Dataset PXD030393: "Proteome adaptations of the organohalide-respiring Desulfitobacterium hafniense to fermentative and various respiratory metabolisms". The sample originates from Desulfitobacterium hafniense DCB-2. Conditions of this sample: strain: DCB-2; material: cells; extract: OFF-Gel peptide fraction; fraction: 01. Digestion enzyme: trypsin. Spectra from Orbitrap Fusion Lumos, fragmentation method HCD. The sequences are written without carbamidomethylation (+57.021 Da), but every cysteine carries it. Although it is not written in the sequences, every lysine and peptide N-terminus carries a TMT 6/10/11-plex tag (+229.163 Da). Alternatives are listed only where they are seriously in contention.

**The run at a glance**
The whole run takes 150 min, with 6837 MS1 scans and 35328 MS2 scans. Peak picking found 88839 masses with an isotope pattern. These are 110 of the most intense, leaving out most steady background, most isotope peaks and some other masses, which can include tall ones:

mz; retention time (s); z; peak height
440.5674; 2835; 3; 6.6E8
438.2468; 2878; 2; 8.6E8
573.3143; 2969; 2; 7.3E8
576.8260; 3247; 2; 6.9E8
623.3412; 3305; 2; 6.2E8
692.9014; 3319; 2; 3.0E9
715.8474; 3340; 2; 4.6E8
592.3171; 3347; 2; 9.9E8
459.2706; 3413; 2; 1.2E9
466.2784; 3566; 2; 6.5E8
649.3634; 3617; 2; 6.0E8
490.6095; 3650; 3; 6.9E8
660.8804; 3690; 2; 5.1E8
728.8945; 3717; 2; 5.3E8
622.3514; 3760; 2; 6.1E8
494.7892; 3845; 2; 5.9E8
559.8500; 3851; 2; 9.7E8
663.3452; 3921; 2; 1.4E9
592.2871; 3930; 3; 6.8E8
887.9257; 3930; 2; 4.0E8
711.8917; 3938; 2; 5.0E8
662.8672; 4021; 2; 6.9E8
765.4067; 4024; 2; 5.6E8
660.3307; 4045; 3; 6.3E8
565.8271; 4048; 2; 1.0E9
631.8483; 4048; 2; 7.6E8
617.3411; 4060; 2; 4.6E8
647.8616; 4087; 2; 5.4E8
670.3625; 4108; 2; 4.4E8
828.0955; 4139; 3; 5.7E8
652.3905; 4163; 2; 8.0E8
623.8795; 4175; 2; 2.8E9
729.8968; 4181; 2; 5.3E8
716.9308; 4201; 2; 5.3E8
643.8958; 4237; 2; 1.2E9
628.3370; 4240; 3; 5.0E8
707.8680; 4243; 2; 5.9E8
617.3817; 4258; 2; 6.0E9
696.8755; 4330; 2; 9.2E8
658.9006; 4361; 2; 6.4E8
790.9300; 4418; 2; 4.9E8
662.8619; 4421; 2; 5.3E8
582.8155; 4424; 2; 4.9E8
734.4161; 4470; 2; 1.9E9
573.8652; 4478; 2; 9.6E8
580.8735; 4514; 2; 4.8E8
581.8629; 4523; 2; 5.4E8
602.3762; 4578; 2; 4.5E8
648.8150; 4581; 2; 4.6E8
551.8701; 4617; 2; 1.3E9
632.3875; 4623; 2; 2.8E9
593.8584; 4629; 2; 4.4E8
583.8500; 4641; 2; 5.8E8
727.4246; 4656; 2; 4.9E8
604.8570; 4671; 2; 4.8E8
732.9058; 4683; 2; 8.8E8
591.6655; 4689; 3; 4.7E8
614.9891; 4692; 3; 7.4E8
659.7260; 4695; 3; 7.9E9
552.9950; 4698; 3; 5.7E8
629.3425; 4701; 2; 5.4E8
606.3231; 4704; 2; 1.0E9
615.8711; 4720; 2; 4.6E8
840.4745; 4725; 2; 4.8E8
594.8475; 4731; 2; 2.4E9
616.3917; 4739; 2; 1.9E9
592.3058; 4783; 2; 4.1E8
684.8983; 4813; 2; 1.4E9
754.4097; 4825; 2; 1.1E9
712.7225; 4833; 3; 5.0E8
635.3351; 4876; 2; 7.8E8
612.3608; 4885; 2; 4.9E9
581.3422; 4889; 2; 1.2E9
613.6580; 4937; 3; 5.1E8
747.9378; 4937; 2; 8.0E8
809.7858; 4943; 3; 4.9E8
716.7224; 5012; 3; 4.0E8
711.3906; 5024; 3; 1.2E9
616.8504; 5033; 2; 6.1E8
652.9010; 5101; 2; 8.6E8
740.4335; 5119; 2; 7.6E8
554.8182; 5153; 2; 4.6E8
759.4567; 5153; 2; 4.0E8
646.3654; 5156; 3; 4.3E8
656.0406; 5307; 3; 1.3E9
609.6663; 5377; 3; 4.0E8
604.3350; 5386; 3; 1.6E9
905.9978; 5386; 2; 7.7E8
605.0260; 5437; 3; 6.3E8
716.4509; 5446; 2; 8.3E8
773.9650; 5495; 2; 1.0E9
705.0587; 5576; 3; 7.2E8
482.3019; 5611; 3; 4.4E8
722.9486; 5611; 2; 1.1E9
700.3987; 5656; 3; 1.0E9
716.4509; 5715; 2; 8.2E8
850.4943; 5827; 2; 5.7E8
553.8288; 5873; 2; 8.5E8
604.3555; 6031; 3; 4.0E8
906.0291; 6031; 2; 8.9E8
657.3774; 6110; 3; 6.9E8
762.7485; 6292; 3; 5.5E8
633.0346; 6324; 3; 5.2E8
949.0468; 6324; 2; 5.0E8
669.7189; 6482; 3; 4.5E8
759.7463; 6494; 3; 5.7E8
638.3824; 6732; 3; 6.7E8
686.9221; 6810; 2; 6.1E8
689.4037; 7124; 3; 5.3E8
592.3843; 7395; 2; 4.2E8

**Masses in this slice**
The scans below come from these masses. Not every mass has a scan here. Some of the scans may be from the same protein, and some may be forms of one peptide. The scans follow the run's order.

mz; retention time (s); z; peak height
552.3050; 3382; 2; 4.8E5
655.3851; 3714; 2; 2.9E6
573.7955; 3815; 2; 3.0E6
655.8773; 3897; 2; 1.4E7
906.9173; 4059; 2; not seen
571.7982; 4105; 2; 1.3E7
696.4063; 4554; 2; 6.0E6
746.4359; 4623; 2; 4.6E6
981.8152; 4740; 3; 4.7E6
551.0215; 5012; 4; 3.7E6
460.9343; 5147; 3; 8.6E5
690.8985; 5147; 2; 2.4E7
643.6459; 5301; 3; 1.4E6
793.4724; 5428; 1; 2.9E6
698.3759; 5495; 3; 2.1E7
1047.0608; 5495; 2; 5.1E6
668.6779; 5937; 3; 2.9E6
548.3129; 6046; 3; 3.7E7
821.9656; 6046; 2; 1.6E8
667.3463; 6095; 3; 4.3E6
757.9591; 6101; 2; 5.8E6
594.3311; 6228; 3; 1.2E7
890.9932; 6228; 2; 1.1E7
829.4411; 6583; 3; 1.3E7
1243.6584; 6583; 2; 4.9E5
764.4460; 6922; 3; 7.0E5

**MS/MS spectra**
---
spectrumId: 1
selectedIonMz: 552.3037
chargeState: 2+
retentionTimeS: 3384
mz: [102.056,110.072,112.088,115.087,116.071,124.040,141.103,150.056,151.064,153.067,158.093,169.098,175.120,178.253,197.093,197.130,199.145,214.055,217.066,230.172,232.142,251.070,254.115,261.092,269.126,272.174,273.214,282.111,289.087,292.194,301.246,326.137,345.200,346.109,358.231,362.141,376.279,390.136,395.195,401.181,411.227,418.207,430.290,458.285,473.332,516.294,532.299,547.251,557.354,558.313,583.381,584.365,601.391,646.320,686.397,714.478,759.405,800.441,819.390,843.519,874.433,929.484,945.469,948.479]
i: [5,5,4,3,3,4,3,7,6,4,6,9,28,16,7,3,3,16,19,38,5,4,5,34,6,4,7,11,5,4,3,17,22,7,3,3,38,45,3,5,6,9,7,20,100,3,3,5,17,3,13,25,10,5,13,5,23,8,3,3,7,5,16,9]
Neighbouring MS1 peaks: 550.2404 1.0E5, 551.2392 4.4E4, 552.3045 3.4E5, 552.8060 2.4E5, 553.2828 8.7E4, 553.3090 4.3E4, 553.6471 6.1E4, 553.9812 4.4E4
Sequence: DLVENQ[Deamidated]R
Confidence in the match: confident
Source protein: Acetyl-coenzyme A carboxylase carboxyl transferase subunit beta (accD, B8FTK7)
Interpreted peaks:
230.172: tag ion
175.120: y(1)+
759.405: y(6)+
345.200: b(1)+
458.285: b(2)+
557.354: b(3)+
686.397: b(4)+
418.207: y(3)+
800.441: b(5)+
430.290: a(2)+
158.093: y(1)-NH3+
102.056: imm(E)
646.320: y(5)+
929.484: b(6)+
401.181: y(3)-NH3+
547.251: y(4)+
112.088: imm(R-NH3)

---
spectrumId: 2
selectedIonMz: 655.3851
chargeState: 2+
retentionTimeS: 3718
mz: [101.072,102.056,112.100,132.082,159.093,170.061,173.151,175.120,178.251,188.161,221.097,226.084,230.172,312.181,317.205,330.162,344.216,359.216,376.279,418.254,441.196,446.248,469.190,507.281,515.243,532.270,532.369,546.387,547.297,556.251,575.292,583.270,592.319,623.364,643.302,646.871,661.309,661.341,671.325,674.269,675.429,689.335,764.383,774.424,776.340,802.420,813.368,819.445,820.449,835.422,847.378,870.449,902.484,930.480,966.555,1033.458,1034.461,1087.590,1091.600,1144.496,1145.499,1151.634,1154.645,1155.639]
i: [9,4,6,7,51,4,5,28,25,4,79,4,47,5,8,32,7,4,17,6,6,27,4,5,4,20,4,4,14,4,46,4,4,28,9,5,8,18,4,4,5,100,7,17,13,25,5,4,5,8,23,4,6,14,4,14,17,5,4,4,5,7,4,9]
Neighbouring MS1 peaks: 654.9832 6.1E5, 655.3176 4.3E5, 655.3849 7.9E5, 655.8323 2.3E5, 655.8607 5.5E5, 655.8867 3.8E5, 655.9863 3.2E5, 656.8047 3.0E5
Sequence: NYQEAVK
Confidence in the match: probable
Source protein: Large ribosomal subunit protein uL1 (rplA, B8G1V1)
Interpreted peaks:
230.172: tag ion
376.279: y(1)+
101.072: imm(Q)
835.422: b(5)+
344.216: b(1)+
764.383: b(4)+
507.281: b(2)+
675.429: y(4)+
646.871: precursor-NH3++
966.555: y(6)+
546.387: y(3)+
102.056: imm(E)

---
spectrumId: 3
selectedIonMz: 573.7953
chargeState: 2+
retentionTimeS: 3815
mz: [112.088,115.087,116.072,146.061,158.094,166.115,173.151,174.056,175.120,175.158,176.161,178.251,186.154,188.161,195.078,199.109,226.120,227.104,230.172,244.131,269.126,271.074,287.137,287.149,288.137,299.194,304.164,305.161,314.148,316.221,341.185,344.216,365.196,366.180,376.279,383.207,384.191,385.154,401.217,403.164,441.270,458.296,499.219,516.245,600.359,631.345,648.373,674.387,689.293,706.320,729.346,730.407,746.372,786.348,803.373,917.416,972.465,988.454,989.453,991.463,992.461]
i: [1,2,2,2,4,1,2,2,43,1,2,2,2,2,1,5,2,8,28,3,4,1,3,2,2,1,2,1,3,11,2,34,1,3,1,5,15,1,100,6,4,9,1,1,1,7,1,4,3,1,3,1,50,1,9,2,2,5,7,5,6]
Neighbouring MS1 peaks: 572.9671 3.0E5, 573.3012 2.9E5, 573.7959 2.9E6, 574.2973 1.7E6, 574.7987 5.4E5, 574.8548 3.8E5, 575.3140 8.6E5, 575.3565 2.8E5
Sequence: NPW[Trp->Kynurenin]DPER
Confidence in the match: probable
Source protein: Glutamyl-tRNA(Gln) amidotransferase subunit A (gatA, B8FP46)
Interpreted peaks:
401.217: y(3)+
746.372: b(4)+
175.120: y(1)+
344.216: b(1)+
230.172: tag ion
384.191: y(3)-NH3+
316.221: a(1)+
803.373: y(6)+
227.104: PE internal
631.345: b(3)+
403.164: PW[Trp->Kynurenin]D internal
383.207: y(3)-H2O+
199.109: PE-CO internal
158.094: y(1)-NH3+
441.270: b(2)+
689.293: y(5)-NH3+
729.346: b(4)-NH3+
287.137: y(2)-NH3+
304.164: y(2)+
288.137: PW[Trp->Kynurenin] internal
972.465: b(6)+
499.219: y(4)-NH3+
112.088: imm(R-NH3)
706.320: y(5)+
516.245: y(4)+
786.348: y(6)-NH3+

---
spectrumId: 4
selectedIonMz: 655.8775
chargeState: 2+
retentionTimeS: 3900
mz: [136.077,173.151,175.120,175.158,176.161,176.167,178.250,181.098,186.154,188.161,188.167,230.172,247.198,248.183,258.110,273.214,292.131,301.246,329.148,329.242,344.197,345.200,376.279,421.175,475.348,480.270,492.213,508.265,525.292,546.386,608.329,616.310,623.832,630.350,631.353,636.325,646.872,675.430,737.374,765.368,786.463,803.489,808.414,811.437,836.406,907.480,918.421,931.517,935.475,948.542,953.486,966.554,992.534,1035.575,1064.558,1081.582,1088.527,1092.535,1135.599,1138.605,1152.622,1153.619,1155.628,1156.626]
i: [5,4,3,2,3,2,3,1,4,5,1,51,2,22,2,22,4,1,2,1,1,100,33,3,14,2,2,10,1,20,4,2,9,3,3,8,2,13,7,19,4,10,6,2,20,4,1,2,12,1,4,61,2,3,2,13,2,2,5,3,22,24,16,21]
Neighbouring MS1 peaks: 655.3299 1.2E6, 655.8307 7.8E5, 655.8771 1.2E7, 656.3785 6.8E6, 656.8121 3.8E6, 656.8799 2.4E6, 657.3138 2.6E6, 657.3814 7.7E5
Against scan 2, the neutral mass is about 0.98 Da heavier. Shared peaks include scan 2's y(1)+, y(3)+, y(4)+ and y(6)+. Shifted by that mass: scan 2's b(1)+ to 345.200, b(2)+ to 508.265, b(4)+ to 765.368, b(5)+ to 836.406.
Sequence: N[Deamidated]YQEAVK
Confidence in the match: confident
Source protein: Large ribosomal subunit protein uL1 (rplA, B8G1V1)
Interpreted peaks:
345.200: b(1)+
966.554: y(6)+
230.172: tag ion
376.279: y(1)+
546.386: y(3)+
836.406: b(5)+
765.368: b(4)+
475.348: y(2)+
675.430: y(4)+
935.475: b(6)+
508.265: b(2)+
803.489: y(5)+
636.325: b(3)+
737.374: a(4)+
808.414: a(5)+
136.077: imm(Y)
907.480: a(6)+
786.463: y(5)-NH3+
292.131: YQ internal
608.329: a(3)+
421.175: YQE internal
329.148: QEA internal
646.872: precursor-H2O++
258.110: QE internal
492.213: YQEA internal
480.270: a(2)+
948.542: y(6)-H2O+

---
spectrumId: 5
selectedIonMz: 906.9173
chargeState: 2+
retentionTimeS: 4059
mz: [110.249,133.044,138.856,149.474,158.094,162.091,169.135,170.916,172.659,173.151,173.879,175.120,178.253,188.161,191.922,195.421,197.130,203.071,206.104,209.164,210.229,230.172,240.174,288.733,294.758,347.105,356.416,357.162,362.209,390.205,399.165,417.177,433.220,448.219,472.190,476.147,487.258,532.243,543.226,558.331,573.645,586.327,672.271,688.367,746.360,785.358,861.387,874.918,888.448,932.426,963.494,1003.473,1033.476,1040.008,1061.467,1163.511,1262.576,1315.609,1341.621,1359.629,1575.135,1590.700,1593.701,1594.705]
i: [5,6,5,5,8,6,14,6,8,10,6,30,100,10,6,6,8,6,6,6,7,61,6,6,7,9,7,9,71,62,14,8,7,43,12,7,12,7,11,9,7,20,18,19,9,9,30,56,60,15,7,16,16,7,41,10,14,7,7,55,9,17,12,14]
Sequence: CPVCDAELTM[Oxidation]SER
Confidence in the match: confident
Source protein: Transcription factor zinc-finger domain-containing protein (Dhaf_1364, B8G2A2)
Interpreted peaks:
362.209: a(1)+
390.205: b(1)+
230.172: tag ion
888.448: y(8)-CH4SO+
874.918: precursor-CH4SO++
1359.629: y(12)-CH4SO+
1061.467: b(7)+
175.120: y(1)+
861.387: b(5)+
586.327: b(3)+
688.367: y(6)-CH4SO+
672.271: PVCDAE internal
1003.473: y(9)-CH4SO+
1033.476: a(7)+
932.426: b(6)+
1262.576: y(11)-CH4SO+
472.190: PVCD internal
487.258: b(2)+
543.226: PVCDA internal
1163.511: y(10)-CH4SO+
347.105: CDA internal
558.331: a(3)+
357.162: PVC internal
746.360: b(4)+
158.094: y(1)-NH3+
476.147: CDAE internal
133.044: imm(C(cam))

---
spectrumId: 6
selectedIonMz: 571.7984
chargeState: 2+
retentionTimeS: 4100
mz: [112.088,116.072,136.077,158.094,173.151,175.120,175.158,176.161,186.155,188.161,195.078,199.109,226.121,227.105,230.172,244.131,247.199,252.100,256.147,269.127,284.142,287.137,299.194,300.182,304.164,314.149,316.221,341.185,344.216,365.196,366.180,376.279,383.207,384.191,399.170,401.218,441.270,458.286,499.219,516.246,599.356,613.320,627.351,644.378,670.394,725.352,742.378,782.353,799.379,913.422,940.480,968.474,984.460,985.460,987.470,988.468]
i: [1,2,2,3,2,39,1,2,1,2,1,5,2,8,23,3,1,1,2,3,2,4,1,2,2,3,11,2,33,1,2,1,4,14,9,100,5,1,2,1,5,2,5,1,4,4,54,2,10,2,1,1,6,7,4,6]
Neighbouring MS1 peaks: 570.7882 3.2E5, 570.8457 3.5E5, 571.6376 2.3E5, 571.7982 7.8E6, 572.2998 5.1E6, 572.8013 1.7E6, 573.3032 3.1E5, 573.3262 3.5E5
Relative to scan 3, the neutral mass is about 3.99 Da lighter. Recurring here: that scan's b(1)+, b(2)+, y(1)+, y(2)+, y(3)+ and y(4)+. Moved by the same mass: scan 3's b(3)+ to 627.351, b(4)+ to 742.378, b(6)+ to 968.474, y(6)+ to 799.379.
Sequence: NPWDPER
Confidence in the match: confident
Source protein: Glutamyl-tRNA(Gln) amidotransferase subunit A (gatA, B8FP46)
Interpreted peaks:
401.218: y(3)+
742.378: b(4)+
175.120: y(1)+
344.216: b(1)+
230.172: tag ion
384.191: y(3)-NH3+
316.221: a(1)+
799.379: y(6)+
399.170: PWD internal
227.105: PE internal
199.109: PE-CO internal
599.356: a(3)+
627.351: b(3)+
441.270: b(2)+
383.207: y(3)-H2O+
725.352: b(4)-NH3+
287.137: y(2)-NH3+
158.094: y(1)-NH3+
256.147: PW-CO internal
499.219: y(4)-NH3+
284.142: PW internal
304.164: y(2)+
782.353: y(6)-NH3+
516.246: y(4)+
968.474: b(6)+
112.088: imm(R-NH3)
940.480: a(6)+

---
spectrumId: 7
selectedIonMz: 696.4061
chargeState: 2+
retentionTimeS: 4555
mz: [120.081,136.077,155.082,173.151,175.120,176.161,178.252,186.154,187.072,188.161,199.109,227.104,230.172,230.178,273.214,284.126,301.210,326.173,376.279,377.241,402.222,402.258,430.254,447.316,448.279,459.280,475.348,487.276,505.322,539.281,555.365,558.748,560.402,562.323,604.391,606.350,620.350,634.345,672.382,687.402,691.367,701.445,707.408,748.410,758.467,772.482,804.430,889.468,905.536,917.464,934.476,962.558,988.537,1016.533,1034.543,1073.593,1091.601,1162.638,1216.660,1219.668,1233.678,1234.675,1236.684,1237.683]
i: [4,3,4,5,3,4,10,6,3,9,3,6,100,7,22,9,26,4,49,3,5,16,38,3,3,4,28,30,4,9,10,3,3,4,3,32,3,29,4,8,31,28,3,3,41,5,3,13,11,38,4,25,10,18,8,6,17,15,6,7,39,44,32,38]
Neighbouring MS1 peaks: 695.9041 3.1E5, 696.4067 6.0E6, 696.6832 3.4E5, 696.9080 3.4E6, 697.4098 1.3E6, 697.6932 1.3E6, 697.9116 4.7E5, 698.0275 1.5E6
Sequence: AEGFGPEVK
Confidence in the match: confident
Source protein: Glutamyl-tRNA(Gln) amidotransferase subunit A (gatA, B8FP46)
Interpreted peaks:
230.172: tag ion
376.279: y(1)+
758.467: y(5)+
917.464: b(7)+
430.254: b(2)+
606.350: a(4)+
691.367: b(5)+
487.276: b(3)+
634.345: b(4)+
701.445: y(4)+
475.348: y(2)+
301.210: b(1)+
962.558: y(7)+
273.214: a(1)+
1016.533: b(8)+
1091.601: y(8)+
402.258: a(2)+
889.468: a(7)+
905.536: y(6)+
988.537: a(8)+
284.126: GPE internal
687.402: precursor-H2O++
1073.593: y(8)-H2O+
227.104: PE internal
459.280: a(3)+
326.173: PEV internal
155.082: GP internal
120.081: imm(F)
604.391: y(3)+
199.109: PE-CO internal
187.072: EG internal

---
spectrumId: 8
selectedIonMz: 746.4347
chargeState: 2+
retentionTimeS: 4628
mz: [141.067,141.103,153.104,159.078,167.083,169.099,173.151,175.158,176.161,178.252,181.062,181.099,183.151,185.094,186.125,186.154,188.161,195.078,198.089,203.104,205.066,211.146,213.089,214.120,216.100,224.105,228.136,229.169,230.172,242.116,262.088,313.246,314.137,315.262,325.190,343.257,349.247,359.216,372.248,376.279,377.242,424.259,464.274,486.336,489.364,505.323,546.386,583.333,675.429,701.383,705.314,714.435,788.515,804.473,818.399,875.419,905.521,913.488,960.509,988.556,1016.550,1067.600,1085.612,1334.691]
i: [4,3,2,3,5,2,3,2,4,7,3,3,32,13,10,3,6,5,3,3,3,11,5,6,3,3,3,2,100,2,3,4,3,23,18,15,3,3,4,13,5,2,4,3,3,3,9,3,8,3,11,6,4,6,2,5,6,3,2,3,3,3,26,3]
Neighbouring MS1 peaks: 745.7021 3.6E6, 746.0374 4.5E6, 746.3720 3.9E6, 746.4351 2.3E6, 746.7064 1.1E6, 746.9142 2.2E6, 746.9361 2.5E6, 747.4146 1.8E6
Sequence: IPM[Oxidation]TEEGLK
Confidence in the match: confident
Source protein: Probable transaldolase (tal, B8FZ81)
Interpreted peaks:
230.172: tag ion
1085.612: y(8)-CH4SO+
315.262: a(1)+
343.257: b(1)+
376.279: y(1)+
546.386: y(3)+
675.429: y(4)+
804.473: y(5)+
714.435: precursor-CH4SO++
905.521: y(6)+
988.556: y(7)-CH4SO+
489.364: y(2)+

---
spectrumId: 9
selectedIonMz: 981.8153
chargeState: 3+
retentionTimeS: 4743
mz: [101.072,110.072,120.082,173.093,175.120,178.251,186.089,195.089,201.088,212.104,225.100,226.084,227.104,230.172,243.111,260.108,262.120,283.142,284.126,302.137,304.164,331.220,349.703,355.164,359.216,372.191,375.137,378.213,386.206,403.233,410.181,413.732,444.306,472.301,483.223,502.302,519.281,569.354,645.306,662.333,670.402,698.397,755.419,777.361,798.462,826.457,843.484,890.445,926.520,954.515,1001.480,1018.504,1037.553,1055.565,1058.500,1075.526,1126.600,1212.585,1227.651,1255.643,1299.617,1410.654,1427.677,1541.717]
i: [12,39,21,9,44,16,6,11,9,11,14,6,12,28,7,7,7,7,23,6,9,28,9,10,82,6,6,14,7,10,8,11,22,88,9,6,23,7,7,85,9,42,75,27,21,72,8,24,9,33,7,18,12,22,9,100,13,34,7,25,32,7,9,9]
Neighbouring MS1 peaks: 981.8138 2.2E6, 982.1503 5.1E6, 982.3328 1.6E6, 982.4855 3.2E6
Sequence: ELPEGAQTAEFNQSHGQIDCVVER
Confidence in the match: confident
Source protein: Acetyl-coenzyme A carboxylase carboxyl transferase subunit beta (accD, B8FTK7)
Interpreted peaks:
1075.526: y(9)+
472.301: b(2)+
662.333: y(5)+
359.216: b(1)+
755.419: b(5)+
826.457: b(6)+
175.120: y(1)+
698.397: b(4)+
110.072: imm(H)
1212.585: y(10)+
954.515: b(7)+
1299.617: y(11)+
331.220: a(1)+
230.172: tag ion
777.361: y(6)+
1255.643: b(10)+
890.445: y(7)+
284.126: PEG internal
444.306: a(2)+
1055.565: b(8)+
120.082: imm(F)
798.462: a(6)+
1018.504: y(8)+
225.100: SH internal
1126.600: b(9)+
227.104: PE internal
101.072: imm(Q)
1037.553: b(8)-H2O+
195.089: HG internal
403.233: y(3)+
355.164: PEGA internal
1058.500: y(9)-NH3+
1541.717: y(13)+
201.088: AE internal
173.093: TA internal
304.164: y(2)+
926.520: a(7)+
670.402: a(4)+
1427.677: y(12)+
483.223: PEGAQ internal
410.181: QSHG internal
1410.654: y(12)-NH3+
260.108: CV internal
1227.651: a(10)+
645.306: y(5)-NH3+
262.120: FN internal
386.206: y(3)-NH3+
569.354: b(3)+
243.111: NQ internal
1001.480: y(8)-NH3+
302.137: TAE internal
375.137: DCV internal
502.302: y(4)+
372.191: AQTA internal
186.089: GQ internal

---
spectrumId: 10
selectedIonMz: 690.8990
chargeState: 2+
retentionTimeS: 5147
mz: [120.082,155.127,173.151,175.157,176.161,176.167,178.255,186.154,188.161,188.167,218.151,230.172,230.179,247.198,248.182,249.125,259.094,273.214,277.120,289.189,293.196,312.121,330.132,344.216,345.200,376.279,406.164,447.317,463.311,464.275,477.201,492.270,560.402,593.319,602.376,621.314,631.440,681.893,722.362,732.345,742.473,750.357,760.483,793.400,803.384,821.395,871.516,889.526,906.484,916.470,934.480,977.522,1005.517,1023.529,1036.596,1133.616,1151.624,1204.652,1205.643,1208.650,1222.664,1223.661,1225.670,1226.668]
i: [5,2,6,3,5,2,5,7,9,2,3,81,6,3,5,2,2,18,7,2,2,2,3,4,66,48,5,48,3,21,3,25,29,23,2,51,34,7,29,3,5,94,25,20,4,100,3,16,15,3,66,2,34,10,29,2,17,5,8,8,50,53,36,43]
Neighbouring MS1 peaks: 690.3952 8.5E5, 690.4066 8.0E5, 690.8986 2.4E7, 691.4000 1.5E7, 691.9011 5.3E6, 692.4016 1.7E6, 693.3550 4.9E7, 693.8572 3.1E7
Sequence: DFEEALAK
Confidence in the match: confident
Source protein: Glutamyl-tRNA(Gln) amidotransferase subunit A (gatA, B8FP46)
Interpreted peaks:
821.395: b(5)+
750.357: b(4)+
230.172: tag ion
345.200: b(1)+
934.480: b(6)+
621.314: b(3)+
376.279: y(1)+
447.317: y(2)+
1005.517: b(7)+
631.440: y(4)+
722.362: a(4)+
560.402: y(3)+
1036.596: y(7)+
492.270: b(2)+
760.483: y(5)+
593.319: a(3)+
464.275: a(2)+
793.400: a(5)+
889.526: y(6)+
906.484: a(6)+
277.120: FE internal
681.893: precursor-H2O++
120.082: imm(F)
742.473: y(5)-H2O+
406.164: FEE internal
803.384: b(5)-H2O+
330.132: EEA internal
477.201: FEEA internal
916.470: b(6)-H2O+
871.516: y(6)-H2O+
732.345: b(4)-H2O+
249.125: FE-CO internal
977.522: a(7)+
312.121: EEA-H2O internal
259.094: EE internal

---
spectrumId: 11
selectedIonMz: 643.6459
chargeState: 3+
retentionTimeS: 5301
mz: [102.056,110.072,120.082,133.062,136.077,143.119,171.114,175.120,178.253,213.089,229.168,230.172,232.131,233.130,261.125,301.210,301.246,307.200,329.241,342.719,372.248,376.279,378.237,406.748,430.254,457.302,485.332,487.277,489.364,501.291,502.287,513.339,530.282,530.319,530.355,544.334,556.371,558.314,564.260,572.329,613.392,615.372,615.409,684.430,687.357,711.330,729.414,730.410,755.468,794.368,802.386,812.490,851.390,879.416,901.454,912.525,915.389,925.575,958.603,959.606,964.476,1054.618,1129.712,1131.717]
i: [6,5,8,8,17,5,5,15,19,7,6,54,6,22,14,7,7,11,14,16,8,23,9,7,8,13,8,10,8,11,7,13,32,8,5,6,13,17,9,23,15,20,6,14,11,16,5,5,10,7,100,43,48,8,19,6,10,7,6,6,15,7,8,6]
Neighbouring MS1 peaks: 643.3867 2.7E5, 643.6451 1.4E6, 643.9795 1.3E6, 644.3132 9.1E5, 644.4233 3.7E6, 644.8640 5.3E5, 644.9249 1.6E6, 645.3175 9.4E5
Sequence: AEGAEDVIGM[Oxidation]FCQTR
Confidence in the match: confident
Source protein: Glutamyl-tRNA(Gln) amidotransferase subunit A (gatA, B8FP46)
Interpreted peaks:
802.386: b(6)+
230.172: tag ion
851.390: y(7)-CH4SO+
901.454: b(7)+
558.314: b(4)+
711.330: y(5)+
175.120: y(1)+
964.476: y(8)-CH4SO+
687.357: b(5)+
487.277: b(3)+
915.389: y(7)+
564.260: y(4)+
430.254: b(2)+
120.082: imm(F)
530.319: a(4)+
301.210: b(1)+
794.368: y(6)-CH4SO+
102.056: imm(E)

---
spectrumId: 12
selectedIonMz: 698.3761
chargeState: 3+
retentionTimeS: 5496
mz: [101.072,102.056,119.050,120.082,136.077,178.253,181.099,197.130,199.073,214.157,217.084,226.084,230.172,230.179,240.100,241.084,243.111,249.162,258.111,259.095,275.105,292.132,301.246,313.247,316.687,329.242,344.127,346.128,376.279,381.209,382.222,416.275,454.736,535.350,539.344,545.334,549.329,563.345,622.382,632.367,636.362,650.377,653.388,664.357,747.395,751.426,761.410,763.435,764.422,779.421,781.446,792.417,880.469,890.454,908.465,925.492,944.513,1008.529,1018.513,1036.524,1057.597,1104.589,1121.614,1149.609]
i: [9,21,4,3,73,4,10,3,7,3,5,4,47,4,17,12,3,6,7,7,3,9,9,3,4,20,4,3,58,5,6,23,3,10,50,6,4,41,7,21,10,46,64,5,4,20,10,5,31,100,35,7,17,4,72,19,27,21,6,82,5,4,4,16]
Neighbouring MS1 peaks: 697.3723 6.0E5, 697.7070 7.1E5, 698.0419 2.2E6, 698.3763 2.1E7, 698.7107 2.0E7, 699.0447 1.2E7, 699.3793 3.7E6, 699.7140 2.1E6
Sequence: VSFSEEQLYQNYK
Confidence in the match: confident
Source protein: Large ribosomal subunit protein uL1 (rplA, B8G1V1)
Interpreted peaks:
779.421: b(5)+
1036.524: b(7)+
136.077: imm(Y)
908.465: b(6)+
653.388: y(3)+
376.279: y(1)+
539.344: y(2)+
230.172: tag ion
650.377: b(4)+
563.345: b(3)+
781.446: y(4)+
764.422: y(4)-NH3+
944.513: y(5)+
416.275: b(2)+
632.367: b(4)-H2O+
1008.529: a(7)+
102.056: imm(E)
329.242: b(1)+
751.426: a(5)+
880.469: a(6)+
240.100: EQ-H2O internal
1149.609: b(8)+
241.084: EE-H2O internal
761.410: b(5)-H2O+
535.350: a(3)+
636.362: y(3)-NH3+
292.132: YQ internal
301.246: a(1)+
101.072: imm(Q)
259.095: EE internal
622.382: a(4)+
199.073: SE-H2O internal
258.111: EQ internal
1018.513: b(7)-H2O+
545.334: b(3)-H2O+
763.435: y(4)-H2O+
217.084: SE internal
1057.597: y(6)+
1121.614: a(8)+
890.454: b(6)-H2O+
243.111: QN internal
346.128: SEE internal
120.082: imm(F)

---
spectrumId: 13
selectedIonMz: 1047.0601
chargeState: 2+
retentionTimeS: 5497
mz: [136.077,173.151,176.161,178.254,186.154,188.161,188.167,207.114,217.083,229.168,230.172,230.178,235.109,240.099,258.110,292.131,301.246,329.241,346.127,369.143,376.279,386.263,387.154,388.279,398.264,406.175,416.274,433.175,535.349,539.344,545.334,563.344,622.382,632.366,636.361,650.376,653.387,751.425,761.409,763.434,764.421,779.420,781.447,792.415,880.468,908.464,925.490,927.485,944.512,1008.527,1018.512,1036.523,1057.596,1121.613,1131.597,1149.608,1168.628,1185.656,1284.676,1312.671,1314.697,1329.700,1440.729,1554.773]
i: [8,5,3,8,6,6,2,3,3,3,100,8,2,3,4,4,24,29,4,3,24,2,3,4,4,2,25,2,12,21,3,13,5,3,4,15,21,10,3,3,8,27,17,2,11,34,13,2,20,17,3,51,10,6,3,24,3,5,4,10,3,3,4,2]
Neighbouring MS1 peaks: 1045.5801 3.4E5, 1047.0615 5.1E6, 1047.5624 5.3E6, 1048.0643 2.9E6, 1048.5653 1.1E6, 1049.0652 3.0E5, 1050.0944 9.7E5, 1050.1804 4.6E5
Same neutral mass as scan 12, in a different charge state and at about the same time. Shared peaks include that scan's b(7)+, b(8)+, y(1)+, y(2)+, y(3)+, y(4)+, y(5)+ and y(6)+.
Sequence: VSFSEEQLYQNYK
Confidence in the match: confident
Source protein: Large ribosomal subunit protein uL1 (rplA, B8G1V1)
Interpreted peaks:
230.172: tag ion
1036.523: b(7)+
908.464: b(6)+
329.241: b(1)+
779.420: b(5)+
416.274: b(2)+
301.246: a(1)+
1149.608: b(8)+
376.279: y(1)+
539.344: y(2)+
653.387: y(3)+
944.512: y(5)+
781.447: y(4)+
1008.527: a(7)+
650.376: b(4)+
563.344: b(3)+
535.349: a(3)+
880.468: a(6)+
751.425: a(5)+
1057.596: y(6)+
1312.671: b(9)+
764.421: y(4)-NH3+
136.077: imm(Y)
1121.613: a(8)+
622.382: a(4)+
1185.656: y(7)+
258.110: EQ internal
1440.729: b(10)+
636.361: y(3)-NH3+
398.264: b(2)-H2O+
1284.676: a(9)+
388.279: a(2)+
346.127: SEE internal
292.131: YQ internal
207.114: SF-CO internal
1018.512: b(7)-H2O+
1168.628: y(7)-NH3+
240.099: EQ-H2O internal
761.409: b(5)-H2O+
545.334: b(3)-H2O+
369.143: EEQ-H2O internal
1131.597: b(8)-H2O+
763.434: y(4)-H2O+
217.083: SE internal
1314.697: y(8)+
387.154: EEQ internal
632.366: b(4)-H2O+
1554.773: b(11)+
927.485: y(5)-NH3+
235.109: SF internal
406.175: YQN internal

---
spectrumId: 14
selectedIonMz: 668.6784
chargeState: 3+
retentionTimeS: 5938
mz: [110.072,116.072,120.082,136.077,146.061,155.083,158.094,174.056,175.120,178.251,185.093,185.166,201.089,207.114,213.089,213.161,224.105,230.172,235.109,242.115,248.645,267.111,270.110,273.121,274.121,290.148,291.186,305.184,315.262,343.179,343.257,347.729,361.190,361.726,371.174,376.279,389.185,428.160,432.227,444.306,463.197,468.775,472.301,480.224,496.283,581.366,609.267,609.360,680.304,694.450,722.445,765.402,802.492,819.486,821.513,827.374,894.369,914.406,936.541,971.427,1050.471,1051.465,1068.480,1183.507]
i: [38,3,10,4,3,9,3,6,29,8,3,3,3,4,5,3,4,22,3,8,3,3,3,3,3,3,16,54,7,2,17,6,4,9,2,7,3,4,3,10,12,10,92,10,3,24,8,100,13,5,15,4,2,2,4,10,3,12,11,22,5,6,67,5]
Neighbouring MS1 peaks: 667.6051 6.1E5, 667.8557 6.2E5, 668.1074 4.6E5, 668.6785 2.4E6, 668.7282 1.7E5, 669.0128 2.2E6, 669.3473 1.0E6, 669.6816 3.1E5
Sequence: LEHLVDPGSFAEW[Trp->Kynurenin]DR
Confidence in the match: probable
Source protein: Acetyl-coenzyme A carboxylase carboxyl transferase subunit beta (accD, B8FTK7)
Interpreted peaks:
609.360: b(3)+
472.301: b(2)+
1068.480: y(9)+
305.184: b(3)++
110.072: imm(H)
175.120: y(1)+
581.366: a(3)+
230.172: tag ion
971.427: y(8)+
343.257: b(1)+
722.445: b(4)+
680.304: y(5)+
914.406: y(7)+
463.197: y(3)-NH3+
936.541: b(6)+
444.306: a(2)+
827.374: y(6)+
468.775: b(6)++
480.224: y(3)+
120.082: imm(F)
155.083: PG internal
361.726: b(4)++
242.115: PGS internal
609.267: y(4)+
315.262: a(1)+
1051.465: y(9)-H2O+ isotope
213.089: DP internal
1050.471: y(9)-H2O+
1183.507: y(10)+
694.450: a(4)+
224.105: PGS-H2O internal
821.513: b(5)+
207.114: SF-CO internal
185.166: LV-CO internal
185.093: DP-CO internal
158.094: y(1)-NH3+
201.089: AE internal
290.148: y(2)+
273.121: y(2)-NH3+
235.109: SF internal
267.111: EH internal
213.161: LV internal
389.185: PGSF internal
270.110: DPG internal

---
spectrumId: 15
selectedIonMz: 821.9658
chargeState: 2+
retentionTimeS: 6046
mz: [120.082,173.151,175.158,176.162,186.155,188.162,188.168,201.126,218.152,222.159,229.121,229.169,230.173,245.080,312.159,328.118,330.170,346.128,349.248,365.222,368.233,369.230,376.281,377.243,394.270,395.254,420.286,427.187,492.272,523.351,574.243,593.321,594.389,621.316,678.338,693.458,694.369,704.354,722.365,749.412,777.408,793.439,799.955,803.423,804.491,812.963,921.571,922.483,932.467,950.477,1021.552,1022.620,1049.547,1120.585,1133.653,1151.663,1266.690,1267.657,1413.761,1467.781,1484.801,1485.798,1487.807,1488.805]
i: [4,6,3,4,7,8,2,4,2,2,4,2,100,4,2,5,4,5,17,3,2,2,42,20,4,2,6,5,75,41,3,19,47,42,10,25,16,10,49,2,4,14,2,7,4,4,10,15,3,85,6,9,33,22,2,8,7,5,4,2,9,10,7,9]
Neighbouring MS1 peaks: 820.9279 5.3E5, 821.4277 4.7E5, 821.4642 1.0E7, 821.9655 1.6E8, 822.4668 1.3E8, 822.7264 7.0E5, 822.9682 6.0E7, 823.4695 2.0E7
Sequence: FDETVEVAFK
Confidence in the match: confident
Source protein: Large ribosomal subunit protein uL1 (rplA, B8G1V1)
Interpreted peaks:
230.173: tag ion
950.477: b(6)+
492.272: b(2)+
722.365: b(4)+
594.389: y(3)+
621.316: b(3)+
376.281: y(1)+
523.351: y(2)+
1049.547: b(7)+
693.458: y(4)+
1120.585: b(8)+
377.243: b(1)+
593.321: a(3)+
349.248: a(1)+
694.369: a(4)+
922.483: a(6)+
921.571: y(6)+
704.354: b(4)-H2O+
1022.620: y(7)+
1151.663: y(8)+
1266.690: y(9)+
803.423: b(5)-H2O+
1021.552: a(7)+
328.118: DET-H2O internal
346.128: DET internal
1267.657: b(9)+
812.963: precursor-H2O++
229.121: VE internal
201.126: TV internal
120.082: imm(F)
804.491: y(5)-H2O+
245.080: DE internal
330.170: ETV internal
932.467: b(6)-H2O+
312.159: ETV-H2O internal
1133.653: y(8)-H2O+

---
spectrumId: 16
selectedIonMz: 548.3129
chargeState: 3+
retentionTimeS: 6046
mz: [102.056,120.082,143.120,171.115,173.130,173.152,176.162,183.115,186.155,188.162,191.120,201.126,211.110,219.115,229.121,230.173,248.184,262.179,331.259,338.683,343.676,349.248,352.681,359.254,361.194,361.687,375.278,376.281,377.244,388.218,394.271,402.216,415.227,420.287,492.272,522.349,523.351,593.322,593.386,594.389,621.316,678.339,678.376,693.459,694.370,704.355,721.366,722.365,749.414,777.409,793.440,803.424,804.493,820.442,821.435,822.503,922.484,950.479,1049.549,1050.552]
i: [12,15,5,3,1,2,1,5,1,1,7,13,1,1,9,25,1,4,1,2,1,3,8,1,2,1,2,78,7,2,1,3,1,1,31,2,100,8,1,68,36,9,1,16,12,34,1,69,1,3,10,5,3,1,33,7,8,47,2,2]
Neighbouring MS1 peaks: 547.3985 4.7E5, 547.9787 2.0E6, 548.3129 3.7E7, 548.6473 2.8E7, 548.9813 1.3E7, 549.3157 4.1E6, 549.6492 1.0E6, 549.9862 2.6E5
The same neutral mass as scan 15, in a different charge state and at about the same time. The peaks in common include that scan's b(3)+, b(4)+, b(6)+, b(7)+, y(1)+, y(2)+, y(3)+ and y(4)+.
Sequence: FDETVEVAFK
Confidence in the match: confident
Source protein: Large ribosomal subunit protein uL1 (rplA, B8G1V1)
Interpreted peaks:
523.351: y(2)+
376.281: y(1)+
722.365: b(4)+
594.389: y(3)+
950.479: b(6)+
621.316: b(3)+
704.355: b(4)-H2O+
821.435: b(5)+
492.272: b(2)+
230.173: tag ion
693.459: y(4)+
120.082: imm(F)
201.126: TV internal
694.370: a(4)+
102.056: imm(E)
793.440: a(5)+
229.121: VE internal
593.322: a(3)+
922.484: a(6)+
377.244: b(1)+
191.120: AF-CO internal
822.503: y(5)+
803.424: b(5)-H2O+
183.115: TV-H2O internal
143.120: VA-CO internal
262.179: y(2)++
171.115: VA internal
349.248: a(1)+
804.493: y(5)-H2O+
1050.552: b(7)+ isotope
1049.549: b(7)+
173.130: TV-CO internal
211.110: VE-H2O internal
359.254: y(1)-NH3+
219.115: AF internal

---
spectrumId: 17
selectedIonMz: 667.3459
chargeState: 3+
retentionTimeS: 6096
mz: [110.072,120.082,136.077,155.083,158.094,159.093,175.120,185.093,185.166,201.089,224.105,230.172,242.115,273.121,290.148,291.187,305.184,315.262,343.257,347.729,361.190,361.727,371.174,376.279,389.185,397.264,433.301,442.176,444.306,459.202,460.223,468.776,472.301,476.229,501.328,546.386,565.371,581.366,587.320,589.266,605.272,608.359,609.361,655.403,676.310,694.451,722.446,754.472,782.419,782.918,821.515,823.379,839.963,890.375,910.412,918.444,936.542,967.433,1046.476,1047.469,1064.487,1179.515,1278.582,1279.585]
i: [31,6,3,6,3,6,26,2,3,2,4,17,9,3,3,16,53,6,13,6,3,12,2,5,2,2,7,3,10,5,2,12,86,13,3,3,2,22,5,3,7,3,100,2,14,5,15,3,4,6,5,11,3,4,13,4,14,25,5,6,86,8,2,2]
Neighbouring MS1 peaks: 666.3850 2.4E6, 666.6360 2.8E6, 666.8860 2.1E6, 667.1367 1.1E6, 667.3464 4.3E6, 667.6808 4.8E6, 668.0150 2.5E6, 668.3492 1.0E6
Relative to scan 14, the neutral mass is about 4.00 Da lighter. Shared peaks include that scan's b(3)++, b(4)+, b(4)++, b(5)+, b(6)+, b(6)++, y(1)+ and y(2)+. Shifted by that mass: that scan's y(3)+ to 476.229, y(4)+ to 605.272, y(5)+ to 676.310, y(6)+ to 823.379, y(7)+ to 910.412.
Sequence: LEHLVDPGSFAEWDR
Confidence in the match: confident
Source protein: Acetyl-coenzyme A carboxylase carboxyl transferase subunit beta (accD, B8FTK7)
Interpreted peaks:
609.361: b(3)+
472.301: b(2)+
1064.487: y(9)+
305.184: b(3)++
110.072: imm(H)
175.120: y(1)+
967.433: y(8)+
581.366: a(3)+
230.172: tag ion
722.446: b(4)+
676.310: y(5)+
936.542: b(6)+
343.257: b(1)+
910.412: y(7)+
476.229: y(3)+
468.776: b(6)++
361.727: b(4)++
823.379: y(6)+
444.306: a(2)+
242.115: PGS internal
1179.515: y(10)+
605.272: y(4)+
155.083: PG internal
1047.469: y(9)-NH3+
120.082: imm(F)
159.093: imm(W)
315.262: a(1)+
1046.476: y(9)-H2O+
694.451: a(4)+
821.515: b(5)+
459.202: y(3)-NH3+
224.105: PGS-H2O internal
589.266: PGSFAE internal
273.121: y(2)-NH3+
290.148: y(2)+
158.094: y(1)-NH3+
1279.585: y(11)+ isotope
1278.582: y(11)+
201.089: AE internal
389.185: PGSF internal
460.223: PGSFA internal

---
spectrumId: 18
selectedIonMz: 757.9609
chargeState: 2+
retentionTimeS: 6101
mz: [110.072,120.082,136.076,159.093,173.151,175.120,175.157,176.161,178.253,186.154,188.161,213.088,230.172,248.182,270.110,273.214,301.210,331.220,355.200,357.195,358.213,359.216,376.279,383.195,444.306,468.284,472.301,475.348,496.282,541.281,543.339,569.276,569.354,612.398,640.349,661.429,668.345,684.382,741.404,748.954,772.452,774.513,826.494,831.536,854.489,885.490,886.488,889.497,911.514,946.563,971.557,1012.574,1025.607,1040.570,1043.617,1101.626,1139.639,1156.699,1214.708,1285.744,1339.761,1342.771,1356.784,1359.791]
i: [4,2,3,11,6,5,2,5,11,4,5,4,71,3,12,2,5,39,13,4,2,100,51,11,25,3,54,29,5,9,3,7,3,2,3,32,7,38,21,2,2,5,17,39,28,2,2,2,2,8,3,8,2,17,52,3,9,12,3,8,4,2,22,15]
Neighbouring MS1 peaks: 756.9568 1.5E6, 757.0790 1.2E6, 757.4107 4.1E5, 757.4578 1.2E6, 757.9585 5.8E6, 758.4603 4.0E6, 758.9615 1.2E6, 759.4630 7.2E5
Sequence: ELPDGLWVK
Confidence in the match: confident
Source protein: Acetyl-coenzyme A carboxylase carboxyl transferase subunit beta (accD, B8FTK7)
Interpreted peaks:
359.216: b(1)+
230.172: tag ion
472.301: b(2)+
1043.617: y(7)+
376.279: y(1)+
831.536: y(5)+
331.220: a(1)+
684.382: b(4)+
661.429: y(3)+
475.348: y(2)+
854.489: b(6)+
444.306: a(2)+
741.404: b(5)+
826.494: a(6)+
1040.570: b(7)+
270.110: PDG internal
1156.699: y(8)+
383.195: LPDG internal
159.093: imm(W)
1139.639: b(8)+
1012.574: a(7)+
946.563: y(6)+
569.276: PDGLW internal
668.345: PDGLWV internal
774.513: y(4)+
213.088: PD internal
357.195: GLW internal
569.354: b(3)+
1025.607: y(7)-H2O+
748.954: precursor-H2O++

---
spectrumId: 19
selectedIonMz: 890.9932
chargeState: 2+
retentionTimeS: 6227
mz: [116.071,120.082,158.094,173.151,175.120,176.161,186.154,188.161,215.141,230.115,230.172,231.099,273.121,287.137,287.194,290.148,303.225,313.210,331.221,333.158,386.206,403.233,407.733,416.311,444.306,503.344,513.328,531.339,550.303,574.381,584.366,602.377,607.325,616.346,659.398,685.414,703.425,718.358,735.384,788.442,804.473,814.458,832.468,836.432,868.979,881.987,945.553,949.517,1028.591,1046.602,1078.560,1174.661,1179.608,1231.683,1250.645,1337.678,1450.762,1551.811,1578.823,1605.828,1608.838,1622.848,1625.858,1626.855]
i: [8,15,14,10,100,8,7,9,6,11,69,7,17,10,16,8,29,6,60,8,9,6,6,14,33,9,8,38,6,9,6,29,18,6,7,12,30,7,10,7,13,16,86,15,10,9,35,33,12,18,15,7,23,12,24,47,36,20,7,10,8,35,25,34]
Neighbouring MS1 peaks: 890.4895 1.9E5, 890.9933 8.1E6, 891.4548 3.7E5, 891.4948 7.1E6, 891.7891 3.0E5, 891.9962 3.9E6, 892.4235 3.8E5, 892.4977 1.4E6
Sequence: TLSATELTQGFLDR
Confidence in the match: confident
Source protein: Glutamyl-tRNA(Gln) amidotransferase subunit A (gatA, B8FP46)
Interpreted peaks:
175.120: y(1)+
832.468: b(6)+
230.172: tag ion
331.221: b(1)+
1337.678: y(12)+
531.339: b(3)+
1450.762: y(13)+
945.553: b(7)+
949.517: y(8)+
444.306: b(2)+
703.425: b(5)+
303.225: a(1)+
602.377: b(4)+
1250.645: y(11)+
1179.608: y(10)+
1046.602: b(8)+
607.325: y(5)+
273.121: y(2)-NH3+
814.458: b(6)-H2O+
836.432: y(7)+
120.082: imm(F)
1078.560: y(9)+
416.311: a(2)+
158.094: y(1)-NH3+
804.473: a(6)+
685.414: b(5)-H2O+
1231.683: b(10)+
1028.591: b(8)-H2O+
230.115: TQ internal
735.384: y(6)+
287.137: TQG internal
386.206: y(3)-NH3+
574.381: a(4)+
503.344: a(3)+
881.987: precursor-H2O++
290.148: y(2)+
333.158: QGF internal
513.328: b(3)-H2O+
718.358: y(6)-NH3+
1174.661: b(9)+
231.099: TE internal
215.141: LT internal
403.233: y(3)+
584.366: b(4)-H2O+
550.303: y(4)+

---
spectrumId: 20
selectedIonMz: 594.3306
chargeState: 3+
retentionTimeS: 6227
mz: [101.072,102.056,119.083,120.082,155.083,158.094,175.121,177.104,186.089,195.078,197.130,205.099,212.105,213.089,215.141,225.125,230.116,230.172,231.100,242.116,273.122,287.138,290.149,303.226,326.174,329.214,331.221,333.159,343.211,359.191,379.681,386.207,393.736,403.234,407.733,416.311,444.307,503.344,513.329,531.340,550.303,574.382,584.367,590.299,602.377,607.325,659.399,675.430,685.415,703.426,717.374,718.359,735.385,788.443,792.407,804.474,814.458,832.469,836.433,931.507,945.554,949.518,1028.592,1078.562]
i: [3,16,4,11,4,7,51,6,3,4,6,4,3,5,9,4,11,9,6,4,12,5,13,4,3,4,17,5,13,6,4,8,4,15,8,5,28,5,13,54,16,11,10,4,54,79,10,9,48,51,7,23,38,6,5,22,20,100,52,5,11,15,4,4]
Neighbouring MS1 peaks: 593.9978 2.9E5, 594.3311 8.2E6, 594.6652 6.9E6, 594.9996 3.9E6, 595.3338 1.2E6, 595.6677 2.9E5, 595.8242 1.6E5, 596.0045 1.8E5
Same neutral mass as scan 19, at another charge and at about the same time. The peaks in common include scan 19's y(2)+, y(3)+, y(4)+, y(5)+, y(6)+, y(7)+, y(8)+ and y(9)+.
Sequence: TLSATELTQGFLDR
Confidence in the match: confident
Source protein: Glutamyl-tRNA(Gln) amidotransferase subunit A (gatA, B8FP46)
Interpreted peaks:
832.469: b(6)+
607.325: y(5)+
531.340: b(3)+
602.377: b(4)+
836.433: y(7)+
703.426: b(5)+
175.121: y(1)+
685.415: b(5)-H2O+
735.385: y(6)+
444.307: b(2)+
718.359: y(6)-NH3+
804.474: a(6)+
814.458: b(6)-H2O+
331.221: b(1)+
550.303: y(4)+
102.056: imm(E)
403.234: y(3)+
949.518: y(8)+
290.149: y(2)+
513.329: b(3)-H2O+
273.122: y(2)-NH3+
945.554: b(7)+
574.382: a(4)+
230.116: TQ internal
120.082: imm(F)
584.367: b(4)-H2O+
675.430: a(5)+
230.172: tag ion
215.141: LT internal
386.207: y(3)-NH3+
158.094: y(1)-NH3+
717.374: y(6)-H2O+
359.191: y(6)-H2O++
197.130: LT-H2O internal
231.100: TE internal
177.104: GF-CO internal
213.089: TE-H2O internal
503.344: a(3)+
931.507: y(8)-H2O+
287.138: TQG internal
333.159: QGF internal
416.311: a(2)+
1078.562: y(9)+
205.099: GF internal
1028.592: b(8)-H2O+
303.226: a(1)+
186.089: QG internal
212.105: TQ-H2O internal
101.072: imm(Q)

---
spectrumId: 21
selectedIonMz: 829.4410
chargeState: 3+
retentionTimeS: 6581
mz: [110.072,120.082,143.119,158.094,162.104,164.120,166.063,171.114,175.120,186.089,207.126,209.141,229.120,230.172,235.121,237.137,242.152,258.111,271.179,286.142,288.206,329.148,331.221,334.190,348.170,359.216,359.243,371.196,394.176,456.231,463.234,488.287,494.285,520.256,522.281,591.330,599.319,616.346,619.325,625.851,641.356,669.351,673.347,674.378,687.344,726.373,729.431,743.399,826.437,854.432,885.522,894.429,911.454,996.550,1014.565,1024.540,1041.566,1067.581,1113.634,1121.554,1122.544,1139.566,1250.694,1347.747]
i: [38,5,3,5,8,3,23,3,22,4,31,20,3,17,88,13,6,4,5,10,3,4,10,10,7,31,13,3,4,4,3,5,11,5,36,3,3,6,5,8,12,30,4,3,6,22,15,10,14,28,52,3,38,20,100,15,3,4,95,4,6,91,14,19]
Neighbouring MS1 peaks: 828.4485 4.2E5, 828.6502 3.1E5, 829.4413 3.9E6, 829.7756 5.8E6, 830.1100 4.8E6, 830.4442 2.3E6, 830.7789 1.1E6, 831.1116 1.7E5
Sequence: EYFGQGLDPHVEGVLQEALR
Confidence in the match: confident
Source protein: Glutamyl-tRNA(Gln) amidotransferase subunit A (gatA, B8FP46)
Interpreted peaks:
1014.565: y(9)+
1113.634: y(10)+
1139.566: b(8)+
235.121: PH internal
885.522: y(8)+
911.454: b(6)+
110.072: imm(H)
522.281: b(2)+
207.126: PH-CO internal
359.216: b(1)+
669.351: b(3)+
854.432: b(5)+
726.373: b(4)+
175.120: y(1)+
209.141: HV-CO internal
996.550: y(9)-H2O+
1347.747: y(12)+
230.172: tag ion
1024.540: b(7)+
729.431: y(6)+
826.437: a(5)+
1250.694: y(11)+
359.243: y(3)+
237.137: HV internal
641.356: a(3)+
494.285: a(2)+
334.190: PHV internal
286.142: GLD internal
331.221: a(1)+
625.851: y(11)++
1122.544: b(8)-NH3+
616.346: y(5)+
687.344: b(10)++
242.152: LQ internal
488.287: y(4)+
120.082: imm(F)
619.325: PHVEGV internal
158.094: y(1)-NH3+
271.179: y(2)-NH3+
520.256: PHVEG internal
258.111: QE internal
1121.554: b(8)-H2O+
186.089: GQ internal
329.148: QEA internal
143.119: GL-CO internal
371.196: LQE internal
463.234: LDPH internal
894.429: b(6)-NH3+
674.378: y(12)++
288.206: y(2)+
599.319: y(5)-NH3+
171.114: GL internal
229.120: LD internal

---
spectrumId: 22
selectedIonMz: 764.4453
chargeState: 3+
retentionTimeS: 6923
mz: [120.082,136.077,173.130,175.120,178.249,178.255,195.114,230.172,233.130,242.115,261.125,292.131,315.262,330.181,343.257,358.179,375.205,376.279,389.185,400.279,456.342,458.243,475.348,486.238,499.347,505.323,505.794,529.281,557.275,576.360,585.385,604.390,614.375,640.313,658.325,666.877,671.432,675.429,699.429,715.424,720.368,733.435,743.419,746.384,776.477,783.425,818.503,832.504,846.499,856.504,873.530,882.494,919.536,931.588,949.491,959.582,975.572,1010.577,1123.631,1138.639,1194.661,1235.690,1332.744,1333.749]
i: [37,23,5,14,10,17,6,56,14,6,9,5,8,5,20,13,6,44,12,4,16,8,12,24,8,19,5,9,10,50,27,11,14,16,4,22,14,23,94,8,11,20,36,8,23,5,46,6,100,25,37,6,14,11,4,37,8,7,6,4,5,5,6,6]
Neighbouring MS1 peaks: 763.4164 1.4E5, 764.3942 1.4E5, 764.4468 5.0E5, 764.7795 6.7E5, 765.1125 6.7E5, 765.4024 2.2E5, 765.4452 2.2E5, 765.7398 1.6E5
Sequence: ILENFIPPYQATVAEK
Confidence in the match: confident
Source protein: Glutamyl-tRNA(Gln) amidotransferase subunit A (gatA, B8FP46)
Interpreted peaks:
846.499: b(5)+
699.429: b(4)+
230.172: tag ion
576.360: y(3)+
818.503: a(5)+
376.279: y(1)+
120.082: imm(F)
959.582: b(6)+
585.385: b(3)+
486.238: PPYQ internal
675.429: y(4)+
136.077: imm(Y)
776.477: y(5)+
666.877: y(10)++
343.257: b(1)+
505.323: y(2)+
456.342: b(2)+
233.130: PY-CO internal
671.432: a(4)+
358.179: PPY internal
389.185: PYQ internal
931.588: a(6)+
557.275: PPYQA internal
261.125: PY internal
315.262: a(1)+
975.572: y(7)+
195.114: PP internal
1333.749: y(10)+ isotope
1332.744: y(10)+
375.205: NFI internal
292.131: YQ internal
1235.690: y(9)+
658.325: PPYQAT internal
1138.639: y(8)+

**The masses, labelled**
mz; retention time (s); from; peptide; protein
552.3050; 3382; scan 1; DLVENQ[Deamidated]R; accD
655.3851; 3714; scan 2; NYQEAVK; rplA
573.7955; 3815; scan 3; NPW[Trp->Kynurenin]DPER; gatA
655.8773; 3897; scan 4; N[Deamidated]YQEAVK; rplA
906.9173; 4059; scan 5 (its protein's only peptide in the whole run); CPVCDAELTM[Oxidation]SER; Transcription factor zinc-finger domain-containing protein (B8G2A2) (rests on one peptide)
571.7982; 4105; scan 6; NPWDPER; gatA
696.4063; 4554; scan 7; AEGFGPEVK; gatA
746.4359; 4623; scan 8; IPM[Oxidation]TEEGLK; tal
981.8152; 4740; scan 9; ELPEGAQTAEFNQSHGQIDCVVER; accD
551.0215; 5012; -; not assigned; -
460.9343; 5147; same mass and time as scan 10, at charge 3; DFEEALAK; gatA
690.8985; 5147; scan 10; DFEEALAK; gatA
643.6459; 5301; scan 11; AEGAEDVIGM[Oxidation]FCQTR; gatA
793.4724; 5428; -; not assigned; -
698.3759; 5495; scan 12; VSFSEEQLYQNYK; rplA
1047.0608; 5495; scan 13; VSFSEEQLYQNYK; rplA
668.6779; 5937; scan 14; LEHLVDPGSFAEW[Trp->Kynurenin]DR; accD
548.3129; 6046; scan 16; FDETVEVAFK; rplA
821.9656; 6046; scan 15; FDETVEVAFK; rplA
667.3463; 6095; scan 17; LEHLVDPGSFAEWDR; accD
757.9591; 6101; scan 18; ELPDGLWVK; accD
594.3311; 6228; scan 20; TLSATELTQGFLDR; gatA
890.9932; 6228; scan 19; TLSATELTQGFLDR; gatA
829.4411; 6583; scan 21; EYFGQGLDPHVEGVLQEALR; gatA
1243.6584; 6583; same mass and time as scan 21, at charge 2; EYFGQGLDPHVEGVLQEALR; gatA
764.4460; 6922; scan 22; ILENFIPPYQATVAEK; gatA

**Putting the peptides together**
- Scans 1, 9, 14, 17 and 18: 4 peptides of Acetyl-coenzyme A carboxylase carboxyl transferase subunit beta (accD, B8FTK7). These scans cover residues 43-51, 63-69, 86-100 and 262-285 of its 304 residues.
- Scans 2, 4, 12, 13, 15 and 16: 3 peptides of Large ribosomal subunit protein uL1 (rplA, B8G1V1). These scans cover residues 7-13, 38-47 and 178-190 of its 230 residues.
- Scans 3, 6, 7, 10, 11, 19, 20, 21 and 22: 7 peptides of Glutamyl-tRNA(Gln) amidotransferase subunit A (gatA, B8FP46). These scans cover residues 19-32, 95-110, 143-149, 266-285, 333-356 and 388-395 of its 491 residues.